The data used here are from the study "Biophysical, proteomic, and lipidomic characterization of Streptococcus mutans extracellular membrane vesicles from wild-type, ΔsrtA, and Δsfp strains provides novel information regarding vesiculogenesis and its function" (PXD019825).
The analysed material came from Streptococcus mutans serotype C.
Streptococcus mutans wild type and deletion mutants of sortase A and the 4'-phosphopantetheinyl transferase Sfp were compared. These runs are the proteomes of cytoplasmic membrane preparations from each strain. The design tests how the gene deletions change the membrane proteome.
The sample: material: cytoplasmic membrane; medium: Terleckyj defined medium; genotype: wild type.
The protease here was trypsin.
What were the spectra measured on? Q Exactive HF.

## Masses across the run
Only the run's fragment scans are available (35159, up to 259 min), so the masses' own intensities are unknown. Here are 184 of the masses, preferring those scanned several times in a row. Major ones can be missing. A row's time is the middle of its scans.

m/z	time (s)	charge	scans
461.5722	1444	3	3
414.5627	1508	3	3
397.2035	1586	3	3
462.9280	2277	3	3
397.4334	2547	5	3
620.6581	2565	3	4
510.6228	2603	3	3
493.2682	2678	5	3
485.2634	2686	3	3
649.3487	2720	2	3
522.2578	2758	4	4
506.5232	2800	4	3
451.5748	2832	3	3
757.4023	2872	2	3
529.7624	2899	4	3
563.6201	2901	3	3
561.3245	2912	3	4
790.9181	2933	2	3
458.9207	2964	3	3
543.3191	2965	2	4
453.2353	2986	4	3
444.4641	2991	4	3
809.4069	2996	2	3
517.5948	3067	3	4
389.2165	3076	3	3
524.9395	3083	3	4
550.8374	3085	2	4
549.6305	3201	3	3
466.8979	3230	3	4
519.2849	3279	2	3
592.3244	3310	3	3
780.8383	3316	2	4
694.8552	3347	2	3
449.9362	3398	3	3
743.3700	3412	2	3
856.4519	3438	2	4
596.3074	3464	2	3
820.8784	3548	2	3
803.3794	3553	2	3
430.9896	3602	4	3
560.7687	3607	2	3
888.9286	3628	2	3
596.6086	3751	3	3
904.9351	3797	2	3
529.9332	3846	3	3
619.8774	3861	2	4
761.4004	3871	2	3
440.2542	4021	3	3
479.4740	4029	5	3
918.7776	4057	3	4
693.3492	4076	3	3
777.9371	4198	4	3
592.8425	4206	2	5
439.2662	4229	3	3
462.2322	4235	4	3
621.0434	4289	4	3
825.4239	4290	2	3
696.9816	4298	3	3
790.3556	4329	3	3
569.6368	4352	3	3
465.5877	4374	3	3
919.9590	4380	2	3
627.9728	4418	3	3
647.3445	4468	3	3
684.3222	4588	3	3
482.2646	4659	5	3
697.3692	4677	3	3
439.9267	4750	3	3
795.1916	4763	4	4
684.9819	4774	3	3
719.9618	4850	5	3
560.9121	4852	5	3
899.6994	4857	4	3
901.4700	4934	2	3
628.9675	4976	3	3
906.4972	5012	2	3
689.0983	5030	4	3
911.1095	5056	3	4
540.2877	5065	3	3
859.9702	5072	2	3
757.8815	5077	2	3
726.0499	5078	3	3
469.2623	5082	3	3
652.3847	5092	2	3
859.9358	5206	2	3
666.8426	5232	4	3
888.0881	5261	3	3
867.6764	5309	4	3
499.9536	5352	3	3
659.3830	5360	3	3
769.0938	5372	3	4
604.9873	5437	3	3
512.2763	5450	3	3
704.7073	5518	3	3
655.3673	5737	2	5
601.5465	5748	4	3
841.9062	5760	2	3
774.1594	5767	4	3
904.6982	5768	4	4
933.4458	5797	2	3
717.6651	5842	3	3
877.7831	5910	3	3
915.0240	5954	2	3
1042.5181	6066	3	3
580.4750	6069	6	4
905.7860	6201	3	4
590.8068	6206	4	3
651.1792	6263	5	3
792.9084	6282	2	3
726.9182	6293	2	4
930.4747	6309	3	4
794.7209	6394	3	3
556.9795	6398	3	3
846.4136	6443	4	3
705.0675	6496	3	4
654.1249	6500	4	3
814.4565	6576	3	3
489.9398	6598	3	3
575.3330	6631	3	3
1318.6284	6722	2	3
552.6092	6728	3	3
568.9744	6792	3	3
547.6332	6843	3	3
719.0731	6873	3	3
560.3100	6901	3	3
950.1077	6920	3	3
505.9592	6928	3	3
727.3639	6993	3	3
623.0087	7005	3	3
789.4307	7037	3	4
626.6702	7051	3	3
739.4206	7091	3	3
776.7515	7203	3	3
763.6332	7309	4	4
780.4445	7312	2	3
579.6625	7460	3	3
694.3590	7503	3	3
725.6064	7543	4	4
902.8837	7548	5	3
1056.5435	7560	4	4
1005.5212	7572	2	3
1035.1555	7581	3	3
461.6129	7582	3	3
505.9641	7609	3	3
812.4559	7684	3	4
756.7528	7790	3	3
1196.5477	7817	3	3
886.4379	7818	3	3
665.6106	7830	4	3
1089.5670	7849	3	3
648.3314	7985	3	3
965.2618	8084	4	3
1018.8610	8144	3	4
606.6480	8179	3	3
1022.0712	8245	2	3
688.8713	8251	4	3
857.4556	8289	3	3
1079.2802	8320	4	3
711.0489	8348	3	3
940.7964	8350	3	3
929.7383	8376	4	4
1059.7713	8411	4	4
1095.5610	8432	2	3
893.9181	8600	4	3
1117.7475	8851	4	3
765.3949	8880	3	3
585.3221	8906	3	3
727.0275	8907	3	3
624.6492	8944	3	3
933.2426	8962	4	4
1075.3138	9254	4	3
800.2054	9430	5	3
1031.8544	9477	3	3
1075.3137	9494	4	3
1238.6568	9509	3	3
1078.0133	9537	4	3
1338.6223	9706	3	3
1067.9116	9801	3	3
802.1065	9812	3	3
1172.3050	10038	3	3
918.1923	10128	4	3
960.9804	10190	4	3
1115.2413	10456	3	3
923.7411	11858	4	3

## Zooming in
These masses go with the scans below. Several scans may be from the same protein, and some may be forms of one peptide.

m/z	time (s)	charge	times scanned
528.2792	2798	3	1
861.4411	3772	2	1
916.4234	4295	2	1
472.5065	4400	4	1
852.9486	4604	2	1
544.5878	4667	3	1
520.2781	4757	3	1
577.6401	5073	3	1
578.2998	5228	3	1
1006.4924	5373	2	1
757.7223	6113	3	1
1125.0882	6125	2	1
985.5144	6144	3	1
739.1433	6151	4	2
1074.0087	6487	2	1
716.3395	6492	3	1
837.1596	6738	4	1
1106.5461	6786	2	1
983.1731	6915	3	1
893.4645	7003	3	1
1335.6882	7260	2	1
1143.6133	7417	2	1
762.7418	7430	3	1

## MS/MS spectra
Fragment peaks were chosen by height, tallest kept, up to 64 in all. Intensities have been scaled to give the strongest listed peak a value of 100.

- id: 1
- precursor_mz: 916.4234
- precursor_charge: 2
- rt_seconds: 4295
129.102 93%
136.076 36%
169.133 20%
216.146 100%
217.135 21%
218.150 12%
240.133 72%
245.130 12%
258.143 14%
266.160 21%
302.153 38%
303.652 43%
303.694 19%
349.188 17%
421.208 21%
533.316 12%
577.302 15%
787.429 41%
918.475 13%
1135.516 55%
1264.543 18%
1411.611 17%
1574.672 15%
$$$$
Fragment ions: 218.150 = y2 +AK | 349.188 = y3 +M | 577.302 = y5 +EV | 787.429 = y7 +PI | 918.475 = y8 +M | 1135.516 = y10 +GC[Carbamidomethyl] | 258.143 = b2 +EK | 421.208 = b3 +Y | 129.102 = y1-H2O | 240.133 = b2-H2O | 302.153 = internal VMA | 136.076 = immonium Y
Call: EKYFEGC[Carbamidomethyl]MPIEVMAK
Confidence: firm, 99%

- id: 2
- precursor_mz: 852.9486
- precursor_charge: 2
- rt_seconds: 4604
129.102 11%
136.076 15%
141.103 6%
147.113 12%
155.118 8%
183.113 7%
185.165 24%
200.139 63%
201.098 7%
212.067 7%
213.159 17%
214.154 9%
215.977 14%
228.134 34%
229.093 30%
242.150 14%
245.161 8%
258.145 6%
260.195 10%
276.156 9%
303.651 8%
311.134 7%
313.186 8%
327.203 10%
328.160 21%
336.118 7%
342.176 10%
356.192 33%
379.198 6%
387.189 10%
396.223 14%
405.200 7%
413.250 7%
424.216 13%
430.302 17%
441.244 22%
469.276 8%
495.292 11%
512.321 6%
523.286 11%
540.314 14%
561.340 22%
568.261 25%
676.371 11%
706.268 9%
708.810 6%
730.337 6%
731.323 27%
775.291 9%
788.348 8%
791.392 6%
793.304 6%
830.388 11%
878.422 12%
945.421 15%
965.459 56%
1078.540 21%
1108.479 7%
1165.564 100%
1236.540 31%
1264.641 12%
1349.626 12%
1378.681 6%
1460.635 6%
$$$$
Fragment ions: 147.113 = y1 +K | 260.195 = y2 +I | 430.302 = y4 +GI | 561.340 = y5 +M | 676.371 = y6 +D | 791.392 = y7 +D | 878.422 = y8 +S | 965.459 = y9 +S | 1078.540 = y10 +I | 1165.564 = y11 +S | 1264.641 = y12 +V | 1378.681 = y13 +N | 213.159 = b2 +VL | 327.203 = b3 +N | 441.244 = b4 +N | 540.314 = b5 +V | 129.102 = y1-H2O | 424.216 = b4-NH3 | 523.286 = b5-NH3 | 185.165 = a2 | 413.250 = a4 | 512.321 = a5 | 200.139 = internal LN-CO | 201.098 = internal NN-CO | 228.134 = internal LN | 229.093 = internal NN | 328.160 = internal NNV | 342.176 = internal LNN
Call: VLNNVSISSDDMGIIK
Confidence: firm, 99%

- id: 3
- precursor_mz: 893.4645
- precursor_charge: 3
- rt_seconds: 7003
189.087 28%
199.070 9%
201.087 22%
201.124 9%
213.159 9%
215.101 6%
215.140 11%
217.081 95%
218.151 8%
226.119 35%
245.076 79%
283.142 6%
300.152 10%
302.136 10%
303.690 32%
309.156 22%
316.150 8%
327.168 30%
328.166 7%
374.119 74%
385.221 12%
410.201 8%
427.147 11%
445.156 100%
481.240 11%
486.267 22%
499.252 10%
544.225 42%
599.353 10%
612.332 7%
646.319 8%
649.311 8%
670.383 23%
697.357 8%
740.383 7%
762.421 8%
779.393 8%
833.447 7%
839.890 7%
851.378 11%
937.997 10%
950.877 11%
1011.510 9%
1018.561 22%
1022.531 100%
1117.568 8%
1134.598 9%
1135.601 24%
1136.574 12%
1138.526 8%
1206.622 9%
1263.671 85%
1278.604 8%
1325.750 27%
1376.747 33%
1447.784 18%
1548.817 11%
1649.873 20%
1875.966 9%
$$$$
Fragment ions: 385.221 = y3 +HTK | 486.267 = y4 +T | 599.353 = y5 +I | 762.421 = y6 +Y | 1022.531 = y8 +PY | 1135.601 = y9 +L | 1263.671 = y11 +GA | 1376.747 = y12 +I | 1447.784 = y13 +A | 1548.817 = y14 +T | 1649.873 = y15 +T | 937.997 = y17^2+ +PQ | 245.076 = b2 +DE | 374.119 = b3 +E | 445.156 = b4 +A | 544.225 = b5 +V | 427.147 = b4-H2O | 217.081 = a2 | 201.087 = internal EA | 213.159 = internal VI | 215.140 = internal IT | 226.119 = internal PQ | 309.156 = internal PQT-H2O | 327.168 = internal PQT | 499.252 = internal PQTTA | 612.332 = internal PQTTAI
Call: DEEAVIFPQTTAIGALPYYITHTK
Confidence: firm, 99%

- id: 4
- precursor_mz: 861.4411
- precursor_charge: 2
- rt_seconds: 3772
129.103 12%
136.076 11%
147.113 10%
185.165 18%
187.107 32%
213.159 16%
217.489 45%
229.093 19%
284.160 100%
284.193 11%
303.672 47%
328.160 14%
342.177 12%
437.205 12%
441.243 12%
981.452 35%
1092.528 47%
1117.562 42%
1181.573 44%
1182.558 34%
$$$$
Fragment ions: 147.113 = y1 +K | 981.452 = y9 | 1181.573 = y11 +SI | 213.159 = b2 +VL | 441.243 = b4 +NN | 129.103 = y1-H2O | 1117.562 = y11-CH4SO | 185.165 = a2 | 284.193 = internal GII | 328.160 = internal NNV | 342.177 = internal LNN
Call: VLNNVSISSDDM[Oxidation]GIIK at M+1
Confidence: good, 90%

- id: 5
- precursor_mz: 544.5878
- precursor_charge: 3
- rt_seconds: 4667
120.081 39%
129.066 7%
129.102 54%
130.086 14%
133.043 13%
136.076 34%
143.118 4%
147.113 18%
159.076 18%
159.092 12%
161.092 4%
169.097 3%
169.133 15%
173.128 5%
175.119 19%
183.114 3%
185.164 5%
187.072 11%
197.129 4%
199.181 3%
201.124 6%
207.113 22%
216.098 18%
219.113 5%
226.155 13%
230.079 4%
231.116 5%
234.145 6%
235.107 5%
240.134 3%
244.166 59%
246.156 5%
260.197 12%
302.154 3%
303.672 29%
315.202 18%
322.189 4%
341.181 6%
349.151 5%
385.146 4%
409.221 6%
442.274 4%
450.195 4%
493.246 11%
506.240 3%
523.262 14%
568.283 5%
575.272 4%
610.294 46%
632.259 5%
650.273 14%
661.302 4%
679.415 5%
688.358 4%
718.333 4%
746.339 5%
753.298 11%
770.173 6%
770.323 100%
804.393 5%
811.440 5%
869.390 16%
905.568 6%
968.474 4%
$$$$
Fragment ions: 175.119 = y1 +R | 322.189 = y2 +F | 409.221 = y3 +S | 523.262 = y4 +N | 610.294 = y5 +S | 770.323 = y6 +C[Carbamidomethyl] | 869.390 = y7 +V | 450.195 = b4 | 650.273 = b6 +AE | 506.240 = y4-NH3 | 753.298 = y6-NH3 | 632.259 = b6-H2O | 746.339 = b7-NH3 | 161.092 = a2 | 349.151 = internal SNF | 120.081 = immonium F | 133.043 = immonium C(cam)
Call: TSNFAELVC[Carbamidomethyl]SNSFR
Confidence: firm, 99%

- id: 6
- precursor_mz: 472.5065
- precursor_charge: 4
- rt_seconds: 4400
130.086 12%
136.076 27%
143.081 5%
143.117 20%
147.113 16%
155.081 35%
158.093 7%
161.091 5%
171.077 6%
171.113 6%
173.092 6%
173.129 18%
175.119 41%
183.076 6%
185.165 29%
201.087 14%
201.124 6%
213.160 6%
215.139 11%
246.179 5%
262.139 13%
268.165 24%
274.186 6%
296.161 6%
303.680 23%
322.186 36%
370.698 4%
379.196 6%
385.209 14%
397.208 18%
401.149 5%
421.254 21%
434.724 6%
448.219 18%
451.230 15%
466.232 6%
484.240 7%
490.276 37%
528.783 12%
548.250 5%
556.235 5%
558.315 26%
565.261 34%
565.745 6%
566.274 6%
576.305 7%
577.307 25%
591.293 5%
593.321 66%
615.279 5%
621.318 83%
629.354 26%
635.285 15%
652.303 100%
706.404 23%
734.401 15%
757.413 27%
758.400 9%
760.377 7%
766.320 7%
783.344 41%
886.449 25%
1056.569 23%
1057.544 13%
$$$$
Fragment ions: 175.119 = y1 +R | 274.186 = y2 +V | 421.254 = y3 +F | 558.315 = y4 +H | 629.354 = y5 +A | 757.413 = y6 +Q | 886.449 = y7 +E | 296.161 = y7^3+ | 1056.569 = y9 +GL | 528.783 = y9^2+ | 577.307 = y10^2+ +P | 385.209 = y10^3+ | 490.276 = b4 | 621.318 = b5 +M | 734.401 = b6 +I | 158.093 = y1-NH3 | 370.698 = y6-NH3^2+ | 434.724 = y7-H2O^2+ | 593.321 = a5 | 706.404 = a6 | 268.165 = internal IPG | 397.208 = internal PGLE
Call: RVFSMIPGLEQAHFVR
Confidence: firm, 99%

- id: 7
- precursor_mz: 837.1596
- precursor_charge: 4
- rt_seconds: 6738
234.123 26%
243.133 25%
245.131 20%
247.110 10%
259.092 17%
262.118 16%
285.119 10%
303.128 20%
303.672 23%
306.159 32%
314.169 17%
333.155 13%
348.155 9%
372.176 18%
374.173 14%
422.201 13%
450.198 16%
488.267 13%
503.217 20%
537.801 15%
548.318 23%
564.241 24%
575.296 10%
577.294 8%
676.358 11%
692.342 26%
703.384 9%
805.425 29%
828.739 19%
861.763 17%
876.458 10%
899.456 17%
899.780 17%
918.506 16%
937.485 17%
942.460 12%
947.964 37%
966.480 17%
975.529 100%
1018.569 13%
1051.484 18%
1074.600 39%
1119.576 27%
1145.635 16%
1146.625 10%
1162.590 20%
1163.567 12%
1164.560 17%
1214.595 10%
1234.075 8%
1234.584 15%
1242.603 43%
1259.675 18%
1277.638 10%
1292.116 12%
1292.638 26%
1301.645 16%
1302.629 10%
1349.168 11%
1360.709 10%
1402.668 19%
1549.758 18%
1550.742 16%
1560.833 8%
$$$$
Fragment ions: 306.159 = y2 +MR | 564.241 = y4 +EE | 692.342 = y5 +K | 805.425 = y6 +L | 918.506 = y7 +L | 975.529 = y8 +G | 488.267 = y8^2+ | 1074.600 = y9 +V | 537.801 = y9^2+ | 1145.635 = y10 +A | 1259.675 = y11 +N | 1360.709 = y12 +T | 1560.833 = y14 +SL | 1162.590 = y21^2+ | 1242.603 = y22^2+ +C[Carbamidomethyl] | 828.739 = y22^3+ | 1292.116 = y23^2+ +V | 861.763 = y23^3+ | 899.456 = y24^3+ +L | 942.460 = y25^3+ +E | 303.128 = b3 +TSN | 450.198 = b4 +F | 1234.075 = y22-NH3^2+ | 285.119 = b3-H2O | 503.217 = b5-H2O | 422.201 = a4 | 234.123 = internal NF-CO | 243.133 = internal EL | 259.092 = internal EE | 262.118 = internal NF | 314.169 = internal AEL | 333.155 = internal NFA | 348.155 = internal FAE | 1234.584 = y22-NH3^2+ isotope
Call: TSNFAELVC[Carbamidomethyl]SNSFRGDSLTNAVGLLKEEMR
Confidence: firm, 99%

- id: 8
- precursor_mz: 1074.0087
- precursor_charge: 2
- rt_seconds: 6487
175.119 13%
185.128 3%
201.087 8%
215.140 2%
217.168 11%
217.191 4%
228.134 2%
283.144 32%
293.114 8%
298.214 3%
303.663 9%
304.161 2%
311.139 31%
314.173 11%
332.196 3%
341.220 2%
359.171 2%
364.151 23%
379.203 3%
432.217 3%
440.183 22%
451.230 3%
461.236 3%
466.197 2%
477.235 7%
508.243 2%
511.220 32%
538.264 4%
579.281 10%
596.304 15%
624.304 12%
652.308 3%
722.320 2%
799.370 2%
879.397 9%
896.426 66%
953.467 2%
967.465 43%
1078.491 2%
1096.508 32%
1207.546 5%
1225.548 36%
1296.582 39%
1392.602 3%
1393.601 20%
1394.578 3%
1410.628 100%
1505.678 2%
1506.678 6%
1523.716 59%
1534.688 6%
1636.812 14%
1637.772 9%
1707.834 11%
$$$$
Fragment ions: 175.119 = y1 +R | 304.161 = y2 +E | 451.230 = y3 +F | 538.264 = y4 +S | 652.308 = y5 +N | 799.370 = y6 +F | 896.426 = y7 +P | 967.465 = y8 +A | 1096.508 = y9 +E | 1225.548 = y10 +E | 1296.582 = y11 +A | 1410.628 = y12 +N | 1523.716 = y13 +I | 1636.812 = y14 +L | 1707.834 = y15 +A | 311.139 = b2 +FY | 440.183 = b3 +E | 511.220 = b4 +A | 624.304 = b5 +L | 879.397 = y7-NH3 | 1078.491 = y9-H2O | 1207.546 = y10-H2O | 1393.601 = y12-NH3 | 1506.678 = y13-NH3 | 283.144 = a2 | 596.304 = a5 | 185.128 = internal AL | 201.087 = internal EA | 228.134 = internal IN | 293.114 = internal YE | 298.214 = internal ALI | 314.173 = internal EAL | 341.220 = internal LIN | 359.171 = internal PFN | 364.151 = internal YEA | 477.235 = internal YEAL | 722.320 = internal PFNSFE
Call: FYEALINAEEAPFNSFER
Confidence: firm, 99%

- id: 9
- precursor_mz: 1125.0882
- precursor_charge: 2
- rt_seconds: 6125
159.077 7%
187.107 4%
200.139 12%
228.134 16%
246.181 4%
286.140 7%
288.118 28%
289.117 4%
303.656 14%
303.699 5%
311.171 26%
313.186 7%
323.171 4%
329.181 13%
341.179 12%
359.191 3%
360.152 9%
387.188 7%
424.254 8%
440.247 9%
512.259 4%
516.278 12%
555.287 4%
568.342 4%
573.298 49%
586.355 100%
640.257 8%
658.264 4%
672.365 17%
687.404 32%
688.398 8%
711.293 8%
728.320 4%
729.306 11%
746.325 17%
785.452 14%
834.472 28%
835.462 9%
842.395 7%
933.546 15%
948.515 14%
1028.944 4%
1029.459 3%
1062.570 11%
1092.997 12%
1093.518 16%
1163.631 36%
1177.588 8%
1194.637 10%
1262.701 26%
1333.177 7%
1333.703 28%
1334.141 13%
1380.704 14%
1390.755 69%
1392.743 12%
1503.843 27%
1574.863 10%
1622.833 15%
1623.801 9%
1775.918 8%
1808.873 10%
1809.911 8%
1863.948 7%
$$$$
Fragment ions: 246.181 = y2 +VK | 586.355 = y6 | 687.404 = y7 +T | 834.472 = y8 +F | 933.546 = y9 +V | 1163.631 = y11 +TE | 1262.701 = y12 +V | 1390.755 = y14 +GA | 1503.843 = y15 +L | 159.077 = b2 +TG | 288.118 = b3 +E | 387.188 = b4 +V | 746.325 = b8 | 568.342 = y6-H2O | 658.264 = b7-NH3 | 728.320 = b8-H2O | 729.306 = b8-NH3 | 842.395 = b9-NH3 | 359.191 = a4 | 187.107 = internal VS | 286.140 = internal GEV | 289.117 = internal SSN | 313.186 = internal ALGA | 341.179 = internal PGSV | 360.152 = internal SSNA | 440.247 = internal PGSVV
Call: TGEVSSNALGAVTEVFTPGSVVK
Confidence: firm, 99%
Looks chimeric with: NITISVNQGEFVYLVGPSGAGK (2+, m/z 1125.59): 228.134 = b2 | 329.181 = b3 | 516.278 = y6 | 573.298 = y7 | 672.365 = y8 | 785.452 = y9 | 948.515 = y10

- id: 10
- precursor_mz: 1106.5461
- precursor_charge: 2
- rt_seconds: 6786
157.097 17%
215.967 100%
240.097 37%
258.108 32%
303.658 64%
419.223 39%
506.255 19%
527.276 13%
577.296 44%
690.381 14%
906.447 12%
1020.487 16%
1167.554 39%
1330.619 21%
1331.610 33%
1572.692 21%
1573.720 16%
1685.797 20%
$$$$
Fragment ions: 419.223 = y4 | 506.255 = y5 +S | 577.296 = y6 +A | 690.381 = y7 +L | 906.447 = y9 +SE | 1020.487 = y10 +N | 1167.554 = y11 +F | 1330.619 = y12 +Y | 1685.797 = y15 +LNQ | 157.097 = b2 +GV | 527.276 = b5 +EQI | 240.097 = internal EQ-H2O | 258.108 = internal EQ
Call: GVEQILNQYFNSELASGNTK
Confidence: firm, 99%

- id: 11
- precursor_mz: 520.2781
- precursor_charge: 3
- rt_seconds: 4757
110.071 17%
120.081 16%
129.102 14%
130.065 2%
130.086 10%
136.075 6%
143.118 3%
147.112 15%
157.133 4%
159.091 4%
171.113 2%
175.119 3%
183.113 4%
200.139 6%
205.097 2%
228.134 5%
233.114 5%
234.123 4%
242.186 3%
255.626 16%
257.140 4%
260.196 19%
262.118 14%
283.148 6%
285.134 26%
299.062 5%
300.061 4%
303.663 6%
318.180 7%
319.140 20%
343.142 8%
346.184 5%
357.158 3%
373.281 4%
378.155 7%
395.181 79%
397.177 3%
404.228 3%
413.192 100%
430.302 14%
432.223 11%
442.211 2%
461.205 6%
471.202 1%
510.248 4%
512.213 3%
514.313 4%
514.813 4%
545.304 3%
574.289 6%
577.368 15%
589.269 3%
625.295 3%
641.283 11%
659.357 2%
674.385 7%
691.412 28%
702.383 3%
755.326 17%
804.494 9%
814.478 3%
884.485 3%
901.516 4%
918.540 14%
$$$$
Fragment ions: 147.112 = y1 +K | 260.196 = y2 +I | 373.281 = y3 +I | 430.302 = y4 +G | 577.368 = y5 +F | 691.412 = y6 +N | 804.494 = y7 +I | 918.540 = y8 +N | 285.134 = b2 +HF | 413.192 = b3 +Q | 510.248 = b4 +P | 255.626 = b4^2+ | 641.283 = b5 +M | 755.326 = b6 +N | 129.102 = y1-H2O | 130.086 = y1-NH3 | 242.186 = y2-H2O | 674.385 = y6-NH3 | 901.516 = y8-NH3 | 395.181 = b3-H2O | 257.140 = a2 | 143.118 = internal GI-CO | 171.113 = internal GI | 200.139 = internal NI-CO | 205.097 = internal FG | 228.134 = internal NI | 234.123 = internal NF-CO | 262.118 = internal NF | 318.180 = internal FGI | 319.140 = internal NFG | 343.142 = internal PMN | 357.158 = internal QPM | 432.223 = internal INFG | 471.202 = internal QPMN | 110.071 = immonium H | 120.081 = immonium F
Call: HFQPMNINFGIIK
Confidence: firm, 99%

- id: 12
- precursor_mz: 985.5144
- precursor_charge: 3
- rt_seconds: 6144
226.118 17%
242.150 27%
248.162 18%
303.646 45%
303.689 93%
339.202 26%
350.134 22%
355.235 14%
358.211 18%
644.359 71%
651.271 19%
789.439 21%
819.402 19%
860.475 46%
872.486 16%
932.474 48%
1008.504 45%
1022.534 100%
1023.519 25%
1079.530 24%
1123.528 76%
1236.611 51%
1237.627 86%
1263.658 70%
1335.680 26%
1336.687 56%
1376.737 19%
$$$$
Fragment ions: 248.162 = y2 +TK | 1022.534 = y8 | 1263.658 = y11 +GAL | 1376.737 = y12 +I | 819.402 = b7 | 932.474 = b8 +I | 1079.530 = b9 +F | 242.150 = internal AIG | 339.202 = internal GALP | 355.235 = internal IGAL | 358.211 = internal IFP
Call: FKDEEAVIFPQTTAIGALPYYITHTK at M+1
Confidence: good, 85%
Alternatives: something else [speculative, 15%]

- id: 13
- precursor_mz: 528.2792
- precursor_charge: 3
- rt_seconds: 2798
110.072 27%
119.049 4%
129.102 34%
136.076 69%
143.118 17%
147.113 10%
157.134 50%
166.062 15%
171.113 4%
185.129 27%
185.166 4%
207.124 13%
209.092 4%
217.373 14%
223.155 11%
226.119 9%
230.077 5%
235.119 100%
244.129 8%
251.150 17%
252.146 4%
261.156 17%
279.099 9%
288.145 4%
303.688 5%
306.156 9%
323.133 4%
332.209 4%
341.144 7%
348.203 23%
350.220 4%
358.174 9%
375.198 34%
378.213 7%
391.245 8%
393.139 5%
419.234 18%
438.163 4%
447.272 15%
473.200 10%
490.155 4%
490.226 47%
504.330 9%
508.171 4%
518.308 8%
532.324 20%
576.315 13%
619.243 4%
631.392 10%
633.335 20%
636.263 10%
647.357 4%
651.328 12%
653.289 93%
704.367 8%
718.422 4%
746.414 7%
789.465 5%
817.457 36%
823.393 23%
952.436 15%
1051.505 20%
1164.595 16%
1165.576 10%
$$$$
Fragment ions: 147.113 = y1 +K | 261.156 = y2 +N | 375.198 = y3 +N | 490.226 = y4 +D | 653.289 = y5 +Y | 823.393 = y7 +GI | 952.436 = y8 +E | 1051.505 = y9 +V | 1164.595 = y10 +L | 651.328 = y11^2+ +H | 185.129 = b2 +IA | 532.324 = b5 +PHL | 631.392 = b6 +V | 817.457 = b8 +EG | 129.102 = y1-H2O | 244.129 = y2-NH3 | 358.174 = y3-NH3 | 473.200 = y4-NH3 | 636.263 = y5-NH3 | 157.134 = a2 | 504.330 = a5 | 789.465 = a8 | 143.118 = internal GI-CO | 171.113 = internal GI | 207.124 = internal PH-CO | 223.155 = internal HL-CO | 230.077 = internal DN | 235.119 = internal PH | 251.150 = internal HL | 279.099 = internal YD | 306.156 = internal APH | 348.203 = internal PHL | 350.220 = internal HLV | 393.139 = internal YDN | 447.272 = internal PHLV | 576.315 = internal PHLVE | 633.335 = internal PHLVEG | 110.072 = immonium H | 136.076 = immonium Y
Call: IAPHLVEGIYDNNK
Confidence: firm, 99%

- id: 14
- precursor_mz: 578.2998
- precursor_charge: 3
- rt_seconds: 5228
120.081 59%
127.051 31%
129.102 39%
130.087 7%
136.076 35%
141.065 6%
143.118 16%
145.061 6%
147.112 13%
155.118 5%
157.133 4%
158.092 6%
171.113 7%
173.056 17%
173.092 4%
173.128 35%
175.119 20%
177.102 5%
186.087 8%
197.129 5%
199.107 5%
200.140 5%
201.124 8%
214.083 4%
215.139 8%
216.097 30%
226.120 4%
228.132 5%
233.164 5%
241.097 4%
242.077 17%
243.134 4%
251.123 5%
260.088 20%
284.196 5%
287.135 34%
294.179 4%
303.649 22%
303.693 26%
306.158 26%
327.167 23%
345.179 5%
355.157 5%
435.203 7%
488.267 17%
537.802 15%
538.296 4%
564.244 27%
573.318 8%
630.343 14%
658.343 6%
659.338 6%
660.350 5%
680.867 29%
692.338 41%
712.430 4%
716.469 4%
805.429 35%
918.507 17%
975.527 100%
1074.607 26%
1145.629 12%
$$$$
Relative to scan 7, the neutral mass is about 1612.73 Da lighter. Recurring here: scan 7's y5, y6, y7, y8, y8^2+, y9, y9^2+ and y10.
Fragment ions: 175.119 = y1 +R | 306.158 = y2 +M | 435.203 = y3 +E | 564.244 = y4 +E | 692.338 = y5 +K | 805.429 = y6 +L | 918.507 = y7 +L | 975.527 = y8 +G | 488.267 = y8^2+ | 1074.607 = y9 +V | 537.802 = y9^2+ | 1145.629 = y10 +A | 573.318 = y10^2+ | 630.343 = y11^2+ +N | 680.867 = y12^2+ +T | 173.056 = b2 +GD | 260.088 = b3 +S | 158.092 = y1-NH3 | 242.077 = b3-H2O | 355.157 = b4-H2O | 145.061 = a2 | 143.118 = internal AV-CO | 171.113 = internal AV | 173.128 = internal SL-CO | 186.087 = internal NA | 197.129 = internal LT-H2O | 201.124 = internal SL | 215.139 = internal LT | 216.097 = internal TN | 228.132 = internal AVG | 284.196 = internal GLL | 287.135 = internal TNA
Call: GDSLTNAVGLLKEEMR
Confidence: firm, 99%

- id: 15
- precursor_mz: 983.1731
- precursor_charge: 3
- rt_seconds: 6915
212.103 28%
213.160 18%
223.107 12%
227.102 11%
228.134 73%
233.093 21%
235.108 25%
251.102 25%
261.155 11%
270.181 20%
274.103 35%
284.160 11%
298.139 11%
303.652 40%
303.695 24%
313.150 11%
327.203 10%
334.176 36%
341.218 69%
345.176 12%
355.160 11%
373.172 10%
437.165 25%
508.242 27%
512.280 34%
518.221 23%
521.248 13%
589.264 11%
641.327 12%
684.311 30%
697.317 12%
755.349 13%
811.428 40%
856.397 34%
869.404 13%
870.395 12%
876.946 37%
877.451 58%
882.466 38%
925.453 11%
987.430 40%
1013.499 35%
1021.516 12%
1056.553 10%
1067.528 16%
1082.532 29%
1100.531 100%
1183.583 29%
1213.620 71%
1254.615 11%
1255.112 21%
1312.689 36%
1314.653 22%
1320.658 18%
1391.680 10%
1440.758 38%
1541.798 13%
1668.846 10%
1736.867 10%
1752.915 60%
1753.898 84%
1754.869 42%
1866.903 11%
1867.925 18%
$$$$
Fragment ions: 512.280 = y4 | 641.327 = y5 +E | 811.428 = y7 +GL | 882.466 = y8 +A | 1013.499 = y9 +M | 1100.531 = y10 +S | 1213.620 = y11 +L | 1312.689 = y12 +V | 1440.758 = y14 +GA | 1541.798 = y15 +T | 876.946 = y17^2+ +PN | 251.102 = b2 +YS | 437.165 = b4 +EG | 869.404 = b8 | 1082.532 = y10-H2O | 925.453 = y18-NH3^2+ | 233.093 = b2-H2O | 518.221 = b5-H2O | 223.107 = a2 | 228.134 = internal GAV | 270.181 = internal AVV | 274.103 = internal SEG | 313.150 = internal PNT | 327.203 = internal VLN | 334.176 = internal VYA | 341.218 = internal GAVL | 373.172 = internal SEGV | 877.451 = y17^2+ isotope
Call: YSEGVYAVVLNPNTGAVLSMAGLEHDLK
Confidence: good, 90%

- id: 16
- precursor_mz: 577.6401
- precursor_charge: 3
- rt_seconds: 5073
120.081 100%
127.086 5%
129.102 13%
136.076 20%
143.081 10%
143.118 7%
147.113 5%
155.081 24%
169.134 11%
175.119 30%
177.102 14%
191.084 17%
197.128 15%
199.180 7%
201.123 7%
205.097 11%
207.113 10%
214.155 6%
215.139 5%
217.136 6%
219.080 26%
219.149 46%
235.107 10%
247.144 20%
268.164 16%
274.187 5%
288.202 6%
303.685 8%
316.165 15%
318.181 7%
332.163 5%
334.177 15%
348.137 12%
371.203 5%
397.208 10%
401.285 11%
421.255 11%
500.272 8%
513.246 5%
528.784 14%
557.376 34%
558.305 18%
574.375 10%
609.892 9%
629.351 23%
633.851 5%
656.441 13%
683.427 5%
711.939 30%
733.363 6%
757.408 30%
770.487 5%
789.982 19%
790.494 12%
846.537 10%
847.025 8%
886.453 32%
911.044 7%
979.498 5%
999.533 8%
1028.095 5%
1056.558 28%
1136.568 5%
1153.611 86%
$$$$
Compared with scan 6, the neutral mass is about 156.10 Da lighter. Recurring here: scan 6's y1, y2, y3, y5, y6, y7, y9 and y9^2+. Shifted by that mass: scan 6's b4 to 334.177 (b3 here).
Fragment ions: 175.119 = y1 +R | 274.187 = y2 +V | 421.255 = y3 +F | 629.351 = y5 +AH | 757.408 = y6 +Q | 886.453 = y7 +E | 999.533 = y8 +L | 500.272 = y8^2+ | 1056.558 = y9 +G | 528.784 = y9^2+ | 1153.611 = y10 +P | 633.851 = y11^2+ +I | 247.144 = b2 +VF | 334.177 = b3 +S | 316.165 = b3-H2O | 219.149 = a2 | 127.086 = internal PG-CO | 155.081 = internal PG | 191.084 = internal SM-CO | 207.113 = internal FS-CO | 219.080 = internal SM | 235.107 = internal FS | 268.164 = internal IPG | 332.163 = internal SMI | 397.208 = internal PGLE | 120.081 = immonium F
Call: VFSMIPGLEQAHFVR
Confidence: firm, 99%

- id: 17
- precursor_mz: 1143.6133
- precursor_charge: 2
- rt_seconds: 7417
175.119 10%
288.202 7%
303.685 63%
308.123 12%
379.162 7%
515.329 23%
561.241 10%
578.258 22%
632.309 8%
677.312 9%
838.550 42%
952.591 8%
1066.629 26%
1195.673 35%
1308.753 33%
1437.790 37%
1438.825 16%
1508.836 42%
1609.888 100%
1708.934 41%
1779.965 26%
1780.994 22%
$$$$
Fragment ions: 175.119 = y1 +R | 288.202 = y2 +I | 515.329 = y4 +QV | 838.550 = y7 +PLI | 952.591 = y8 +N | 1066.629 = y9 +N | 1195.673 = y10 +E | 1308.753 = y11 +L | 1437.790 = y12 +E | 1508.836 = y13 +A | 1609.888 = y14 +T | 1708.934 = y15 +V | 1779.965 = y16 +A | 308.123 = b3 +SGY | 379.162 = b4 +A | 578.258 = b6 +QA
Call: SGYAQAVTAELENNPLIQVIR
Confidence: firm, 99%

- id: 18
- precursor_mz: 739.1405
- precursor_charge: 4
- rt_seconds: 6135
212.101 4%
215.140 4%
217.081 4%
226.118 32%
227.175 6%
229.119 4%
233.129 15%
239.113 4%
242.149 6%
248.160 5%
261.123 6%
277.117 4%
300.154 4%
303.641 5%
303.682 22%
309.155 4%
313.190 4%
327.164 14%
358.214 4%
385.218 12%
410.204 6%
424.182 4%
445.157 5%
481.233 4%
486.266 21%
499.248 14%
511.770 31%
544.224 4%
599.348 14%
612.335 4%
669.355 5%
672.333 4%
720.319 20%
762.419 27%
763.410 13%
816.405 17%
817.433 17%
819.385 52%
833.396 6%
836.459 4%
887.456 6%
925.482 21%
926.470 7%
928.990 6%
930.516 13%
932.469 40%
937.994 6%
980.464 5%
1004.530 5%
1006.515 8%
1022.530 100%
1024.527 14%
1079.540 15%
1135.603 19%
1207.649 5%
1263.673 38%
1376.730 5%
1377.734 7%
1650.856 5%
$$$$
Against scan 3, the neutral mass is about 275.16 Da heavier. Shared peaks include scan 3's y3, y4, y5, y6, y8, y9, y11 and y17^2+. Shifted by that mass: scan 3's b4 to 720.319 (b6 here), b5 to 819.385 (b7 here).
Fragment ions: 248.160 = y2 +TK | 385.218 = y3 +H | 486.266 = y4 +T | 599.348 = y5 +I | 762.419 = y6 +Y | 925.482 = y7 +Y | 1022.530 = y8 +P | 511.770 = y8^2+ | 1135.603 = y9 +L | 1263.673 = y11 +GA | 937.994 = y17^2+ | 720.319 = b6 | 819.385 = b7 +V | 410.204 = b7^2+ | 932.469 = b8 +I | 1079.540 = b9 +F | 1004.530 = y8-H2O | 928.990 = y17-H2O^2+ | 1006.515 = b19-NH3^2+ | 215.140 = internal IT | 226.118 = internal PQ | 233.129 = internal PY-CO | 239.113 = internal TH | 242.149 = internal AIG | 261.123 = internal PY | 300.154 = internal EAV | 309.155 = internal PQT-H2O | 327.164 = internal PQT | 358.214 = internal IFP | 445.157 = internal DEEA | 499.248 = internal PQTTA | 612.335 = internal PQTTAI
Call: FKDEEAVIFPQTTAIGALPYYITHTK
Confidence: firm, 99%

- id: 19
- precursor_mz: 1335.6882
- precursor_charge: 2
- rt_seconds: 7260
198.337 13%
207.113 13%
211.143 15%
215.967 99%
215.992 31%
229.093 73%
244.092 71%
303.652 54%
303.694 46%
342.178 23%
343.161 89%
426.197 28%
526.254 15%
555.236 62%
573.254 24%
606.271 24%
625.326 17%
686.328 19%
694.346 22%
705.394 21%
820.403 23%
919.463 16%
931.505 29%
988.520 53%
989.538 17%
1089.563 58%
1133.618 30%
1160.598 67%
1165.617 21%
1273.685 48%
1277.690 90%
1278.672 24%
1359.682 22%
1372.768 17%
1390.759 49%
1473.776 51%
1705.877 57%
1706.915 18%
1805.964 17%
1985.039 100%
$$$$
Fragment ions: 931.505 = y9 | 988.520 = y10 +G | 1089.563 = y11 +T | 1160.598 = y12 +A | 1273.685 = y13 +I | 1372.768 = y14 +V | 1985.039 = y20 | 1278.672 = y25^2+ | 244.092 = b2 +NE | 343.161 = b3 +V | 573.254 = b5 +TE | 686.328 = b6 +I | 426.197 = b4-H2O | 555.236 = b5-H2O | 211.143 = internal IP
Call: NEVTEIPDDAITVIATGPLTSDSLAK
Confidence: good, 90%

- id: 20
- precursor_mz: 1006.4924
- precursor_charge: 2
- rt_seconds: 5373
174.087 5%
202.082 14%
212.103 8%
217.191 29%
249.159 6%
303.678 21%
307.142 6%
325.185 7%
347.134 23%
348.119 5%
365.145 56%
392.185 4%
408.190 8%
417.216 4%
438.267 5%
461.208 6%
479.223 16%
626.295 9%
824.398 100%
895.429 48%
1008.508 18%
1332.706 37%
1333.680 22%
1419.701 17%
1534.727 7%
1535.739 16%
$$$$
Fragment ions: 307.142 = y2 +C[Carbamidomethyl]K | 408.190 = y3 +T | 479.223 = y4 +A | 626.295 = y5 +F | 824.398 = y7 +PT | 895.429 = y8 +A | 1008.508 = y9 +L | 1332.706 = y12 +PNL | 1534.727 = y14 +DS | 202.082 = b2 +NS | 365.145 = b3 +Y | 347.134 = b3-H2O | 348.119 = b3-NH3 | 461.208 = b4-NH3 | 174.087 = a2 | 212.103 = internal PN | 325.185 = internal PNL | 438.267 = internal PNLL
Call: NSYIDSPNLLAPTFATC[Carbamidomethyl]K
Confidence: firm, 99%

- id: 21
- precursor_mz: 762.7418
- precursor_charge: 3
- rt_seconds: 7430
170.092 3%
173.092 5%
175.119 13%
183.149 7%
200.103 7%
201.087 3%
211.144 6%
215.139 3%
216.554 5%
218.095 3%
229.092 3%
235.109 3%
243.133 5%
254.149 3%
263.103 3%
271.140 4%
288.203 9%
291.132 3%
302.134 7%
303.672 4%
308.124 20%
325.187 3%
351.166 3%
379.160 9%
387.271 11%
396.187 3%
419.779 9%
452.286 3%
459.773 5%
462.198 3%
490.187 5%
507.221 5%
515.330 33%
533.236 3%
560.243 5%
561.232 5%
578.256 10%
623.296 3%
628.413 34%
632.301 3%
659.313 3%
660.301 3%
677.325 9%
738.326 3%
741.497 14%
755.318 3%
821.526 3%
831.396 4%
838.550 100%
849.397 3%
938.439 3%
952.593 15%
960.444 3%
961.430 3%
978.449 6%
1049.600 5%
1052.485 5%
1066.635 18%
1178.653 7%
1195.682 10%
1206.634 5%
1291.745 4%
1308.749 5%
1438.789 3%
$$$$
The same neutral mass as scan 17, at another charge and at about the same time. The peaks in common include that scan's b6, y1, y2, y4, y7, y8, y9 and y10.
Fragment ions: 175.119 = y1 +R | 288.203 = y2 +I | 387.271 = y3 +V | 515.330 = y4 +Q | 628.413 = y5 +I | 741.497 = y6 +L | 838.550 = y7 +P | 419.779 = y7^2+ | 952.593 = y8 +N | 1066.635 = y9 +N | 1195.682 = y10 +E | 308.124 = b3 +SGY | 379.160 = b4 +A | 507.221 = b5 +Q | 578.256 = b6 +A | 677.325 = b7 +V | 978.449 = b10 +TAE | 821.526 = y7-NH3 | 1049.600 = y9-NH3 | 1178.653 = y10-NH3 | 1291.745 = y11-NH3 | 560.243 = b6-H2O | 561.232 = b6-NH3 | 659.313 = b7-H2O | 660.301 = b7-NH3 | 831.396 = b9-H2O | 960.444 = b10-H2O | 961.430 = b10-NH3 | 351.166 = a4 | 173.092 = internal TA | 183.149 = internal PL-CO | 200.103 = internal AQ | 201.087 = internal AE | 211.144 = internal PL | 215.139 = internal EL-CO | 229.092 = internal NN | 235.109 = internal YA | 243.133 = internal EL | 271.140 = internal AQA | 302.134 = internal TAE | 325.187 = internal NPL | 452.286 = internal PLIQ
Call: SGYAQAVTAELENNPLIQVIR
Confidence: firm, 99%

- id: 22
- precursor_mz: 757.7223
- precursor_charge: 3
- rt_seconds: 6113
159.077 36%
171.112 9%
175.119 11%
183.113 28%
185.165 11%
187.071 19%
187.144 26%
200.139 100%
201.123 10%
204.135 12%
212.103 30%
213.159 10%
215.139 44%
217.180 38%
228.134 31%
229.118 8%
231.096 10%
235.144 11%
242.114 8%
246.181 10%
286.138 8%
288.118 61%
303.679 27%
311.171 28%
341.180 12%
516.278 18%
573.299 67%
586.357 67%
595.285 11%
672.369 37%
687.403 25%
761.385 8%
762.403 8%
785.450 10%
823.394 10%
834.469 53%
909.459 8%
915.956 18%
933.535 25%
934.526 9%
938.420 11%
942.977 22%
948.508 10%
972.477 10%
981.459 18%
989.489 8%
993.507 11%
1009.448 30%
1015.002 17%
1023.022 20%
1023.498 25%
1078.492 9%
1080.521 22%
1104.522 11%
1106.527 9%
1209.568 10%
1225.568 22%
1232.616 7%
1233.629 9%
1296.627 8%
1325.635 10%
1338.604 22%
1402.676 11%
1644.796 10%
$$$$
Fragment ions: no ion series assigned
Call: unknown

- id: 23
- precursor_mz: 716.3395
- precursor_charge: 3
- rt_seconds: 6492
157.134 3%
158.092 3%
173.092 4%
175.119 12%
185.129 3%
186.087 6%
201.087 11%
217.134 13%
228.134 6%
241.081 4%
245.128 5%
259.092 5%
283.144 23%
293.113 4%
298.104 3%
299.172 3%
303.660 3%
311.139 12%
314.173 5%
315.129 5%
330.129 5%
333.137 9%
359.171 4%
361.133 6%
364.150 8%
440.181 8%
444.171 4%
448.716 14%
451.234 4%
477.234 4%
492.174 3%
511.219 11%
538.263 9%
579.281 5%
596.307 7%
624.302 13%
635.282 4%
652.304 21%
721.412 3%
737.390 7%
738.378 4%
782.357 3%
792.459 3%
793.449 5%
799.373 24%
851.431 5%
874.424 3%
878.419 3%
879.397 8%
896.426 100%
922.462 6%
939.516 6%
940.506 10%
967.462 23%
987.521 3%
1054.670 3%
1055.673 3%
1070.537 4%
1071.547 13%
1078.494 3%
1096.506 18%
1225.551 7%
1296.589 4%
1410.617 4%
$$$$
The same neutral mass as scan 8, in a different charge state and at about the same time. Recurring here: that scan's y5, y6, y7, y8, y9, y10, y11 and y12.
Fragment ions: 175.119 = y1 +R | 451.234 = y3 +FE | 538.263 = y4 +S | 652.304 = y5 +N | 799.373 = y6 +F | 896.426 = y7 +P | 448.716 = y7^2+ | 967.462 = y8 +A | 1096.506 = y9 +E | 1225.551 = y10 +E | 1296.589 = y11 +A | 1410.617 = y12 +N | 311.139 = b2 +FY | 440.181 = b3 +E | 511.219 = b4 +A | 624.302 = b5 +L | 737.390 = b6 +I | 851.431 = b7 +N | 922.462 = b8 +A | 158.092 = y1-NH3 | 635.282 = y5-NH3 | 878.419 = y7-H2O | 879.397 = y7-NH3 | 1078.494 = y9-H2O | 283.144 = a2 | 596.307 = a5 | 157.134 = internal AL-CO | 173.092 = internal EA-CO | 185.129 = internal AL | 186.087 = internal NA | 201.087 = internal EA | 217.134 = internal PF-CO | 228.134 = internal IN | 241.081 = internal EE-H2O | 245.128 = internal PF | 259.092 = internal EE | 293.113 = internal YE | 299.172 = internal INA | 314.173 = internal EAL | 315.129 = internal NAE | 330.129 = internal AEE | 359.171 = internal PFN | 364.150 = internal YEA | 444.171 = internal NAEE | 477.234 = internal YEAL
Call: FYEALINAEEAPFNSFER
Confidence: firm, 99%

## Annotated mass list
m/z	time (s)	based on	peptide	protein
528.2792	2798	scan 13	IAPHLVEGIYDNNK	pbp2b
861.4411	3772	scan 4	VLNNVSISSDDM[Oxidation]GIIK at M+1	pbp2b
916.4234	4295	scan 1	EKYFEGC[Carbamidomethyl]MPIEVMAK	trmFO
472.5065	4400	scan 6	RVFSMIPGLEQAHFVR	trmFO
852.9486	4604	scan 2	VLNNVSISSDDMGIIK	pbp2b
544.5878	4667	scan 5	TSNFAELVC[Carbamidomethyl]SNSFR	trmFO
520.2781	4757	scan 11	HFQPMNINFGIIK	trmFO
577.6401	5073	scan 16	VFSMIPGLEQAHFVR	trmFO
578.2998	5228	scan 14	GDSLTNAVGLLKEEMR	trmFO
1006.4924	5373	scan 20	NSYIDSPNLLAPTFATC[Carbamidomethyl]K	trmFO
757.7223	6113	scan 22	unassigned	-
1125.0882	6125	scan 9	TGEVSSNALGAVTEVFTPGSVVK	pbp2b
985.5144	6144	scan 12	FKDEEAVIFPQTTAIGALPYYITHTK at M+1	trmFO
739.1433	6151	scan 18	FKDEEAVIFPQTTAIGALPYYITHTK	trmFO
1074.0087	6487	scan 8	FYEALINAEEAPFNSFER	trmFO
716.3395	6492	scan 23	FYEALINAEEAPFNSFER	trmFO
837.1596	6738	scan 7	TSNFAELVC[Carbamidomethyl]SNSFRGDSLTNAVGLLKEEMR	trmFO
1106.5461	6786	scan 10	GVEQILNQYFNSELASGNTK	pbp2b
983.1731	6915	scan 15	YSEGVYAVVLNPNTGAVLSMAGLEHDLK	pbp2b
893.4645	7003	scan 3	DEEAVIFPQTTAIGALPYYITHTK	trmFO
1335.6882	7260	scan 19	NEVTEIPDDAITVIATGPLTSDSLAK	trmFO
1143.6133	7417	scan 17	SGYAQAVTAELENNPLIQVIR	trmFO
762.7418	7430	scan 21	SGYAQAVTAELENNPLIQVIR	trmFO

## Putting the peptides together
- Scans 1, 3, 5, 6, 7, 8, 11, 12, 14, 16, 17, 18, 19, 20, 21 and 23: 13 peptides of Methylenetetrahydrofolate--tRNA-(uracil-5-)-methyltransferase TrmFO (trmFO, P05428). These scans cover residues 45-74, 100-146, 203-235, 300-315, 322-339, 373-398 and 401-413 of its 444 residues.
- Scans 2, 4, 9, 10, 13 and 15: 5 peptides of Penicillin-binding protein 2b (pbp2b, Q8DVA0). These scans cover residues 329-399, 550-563 and 578-593 of its 692 residues.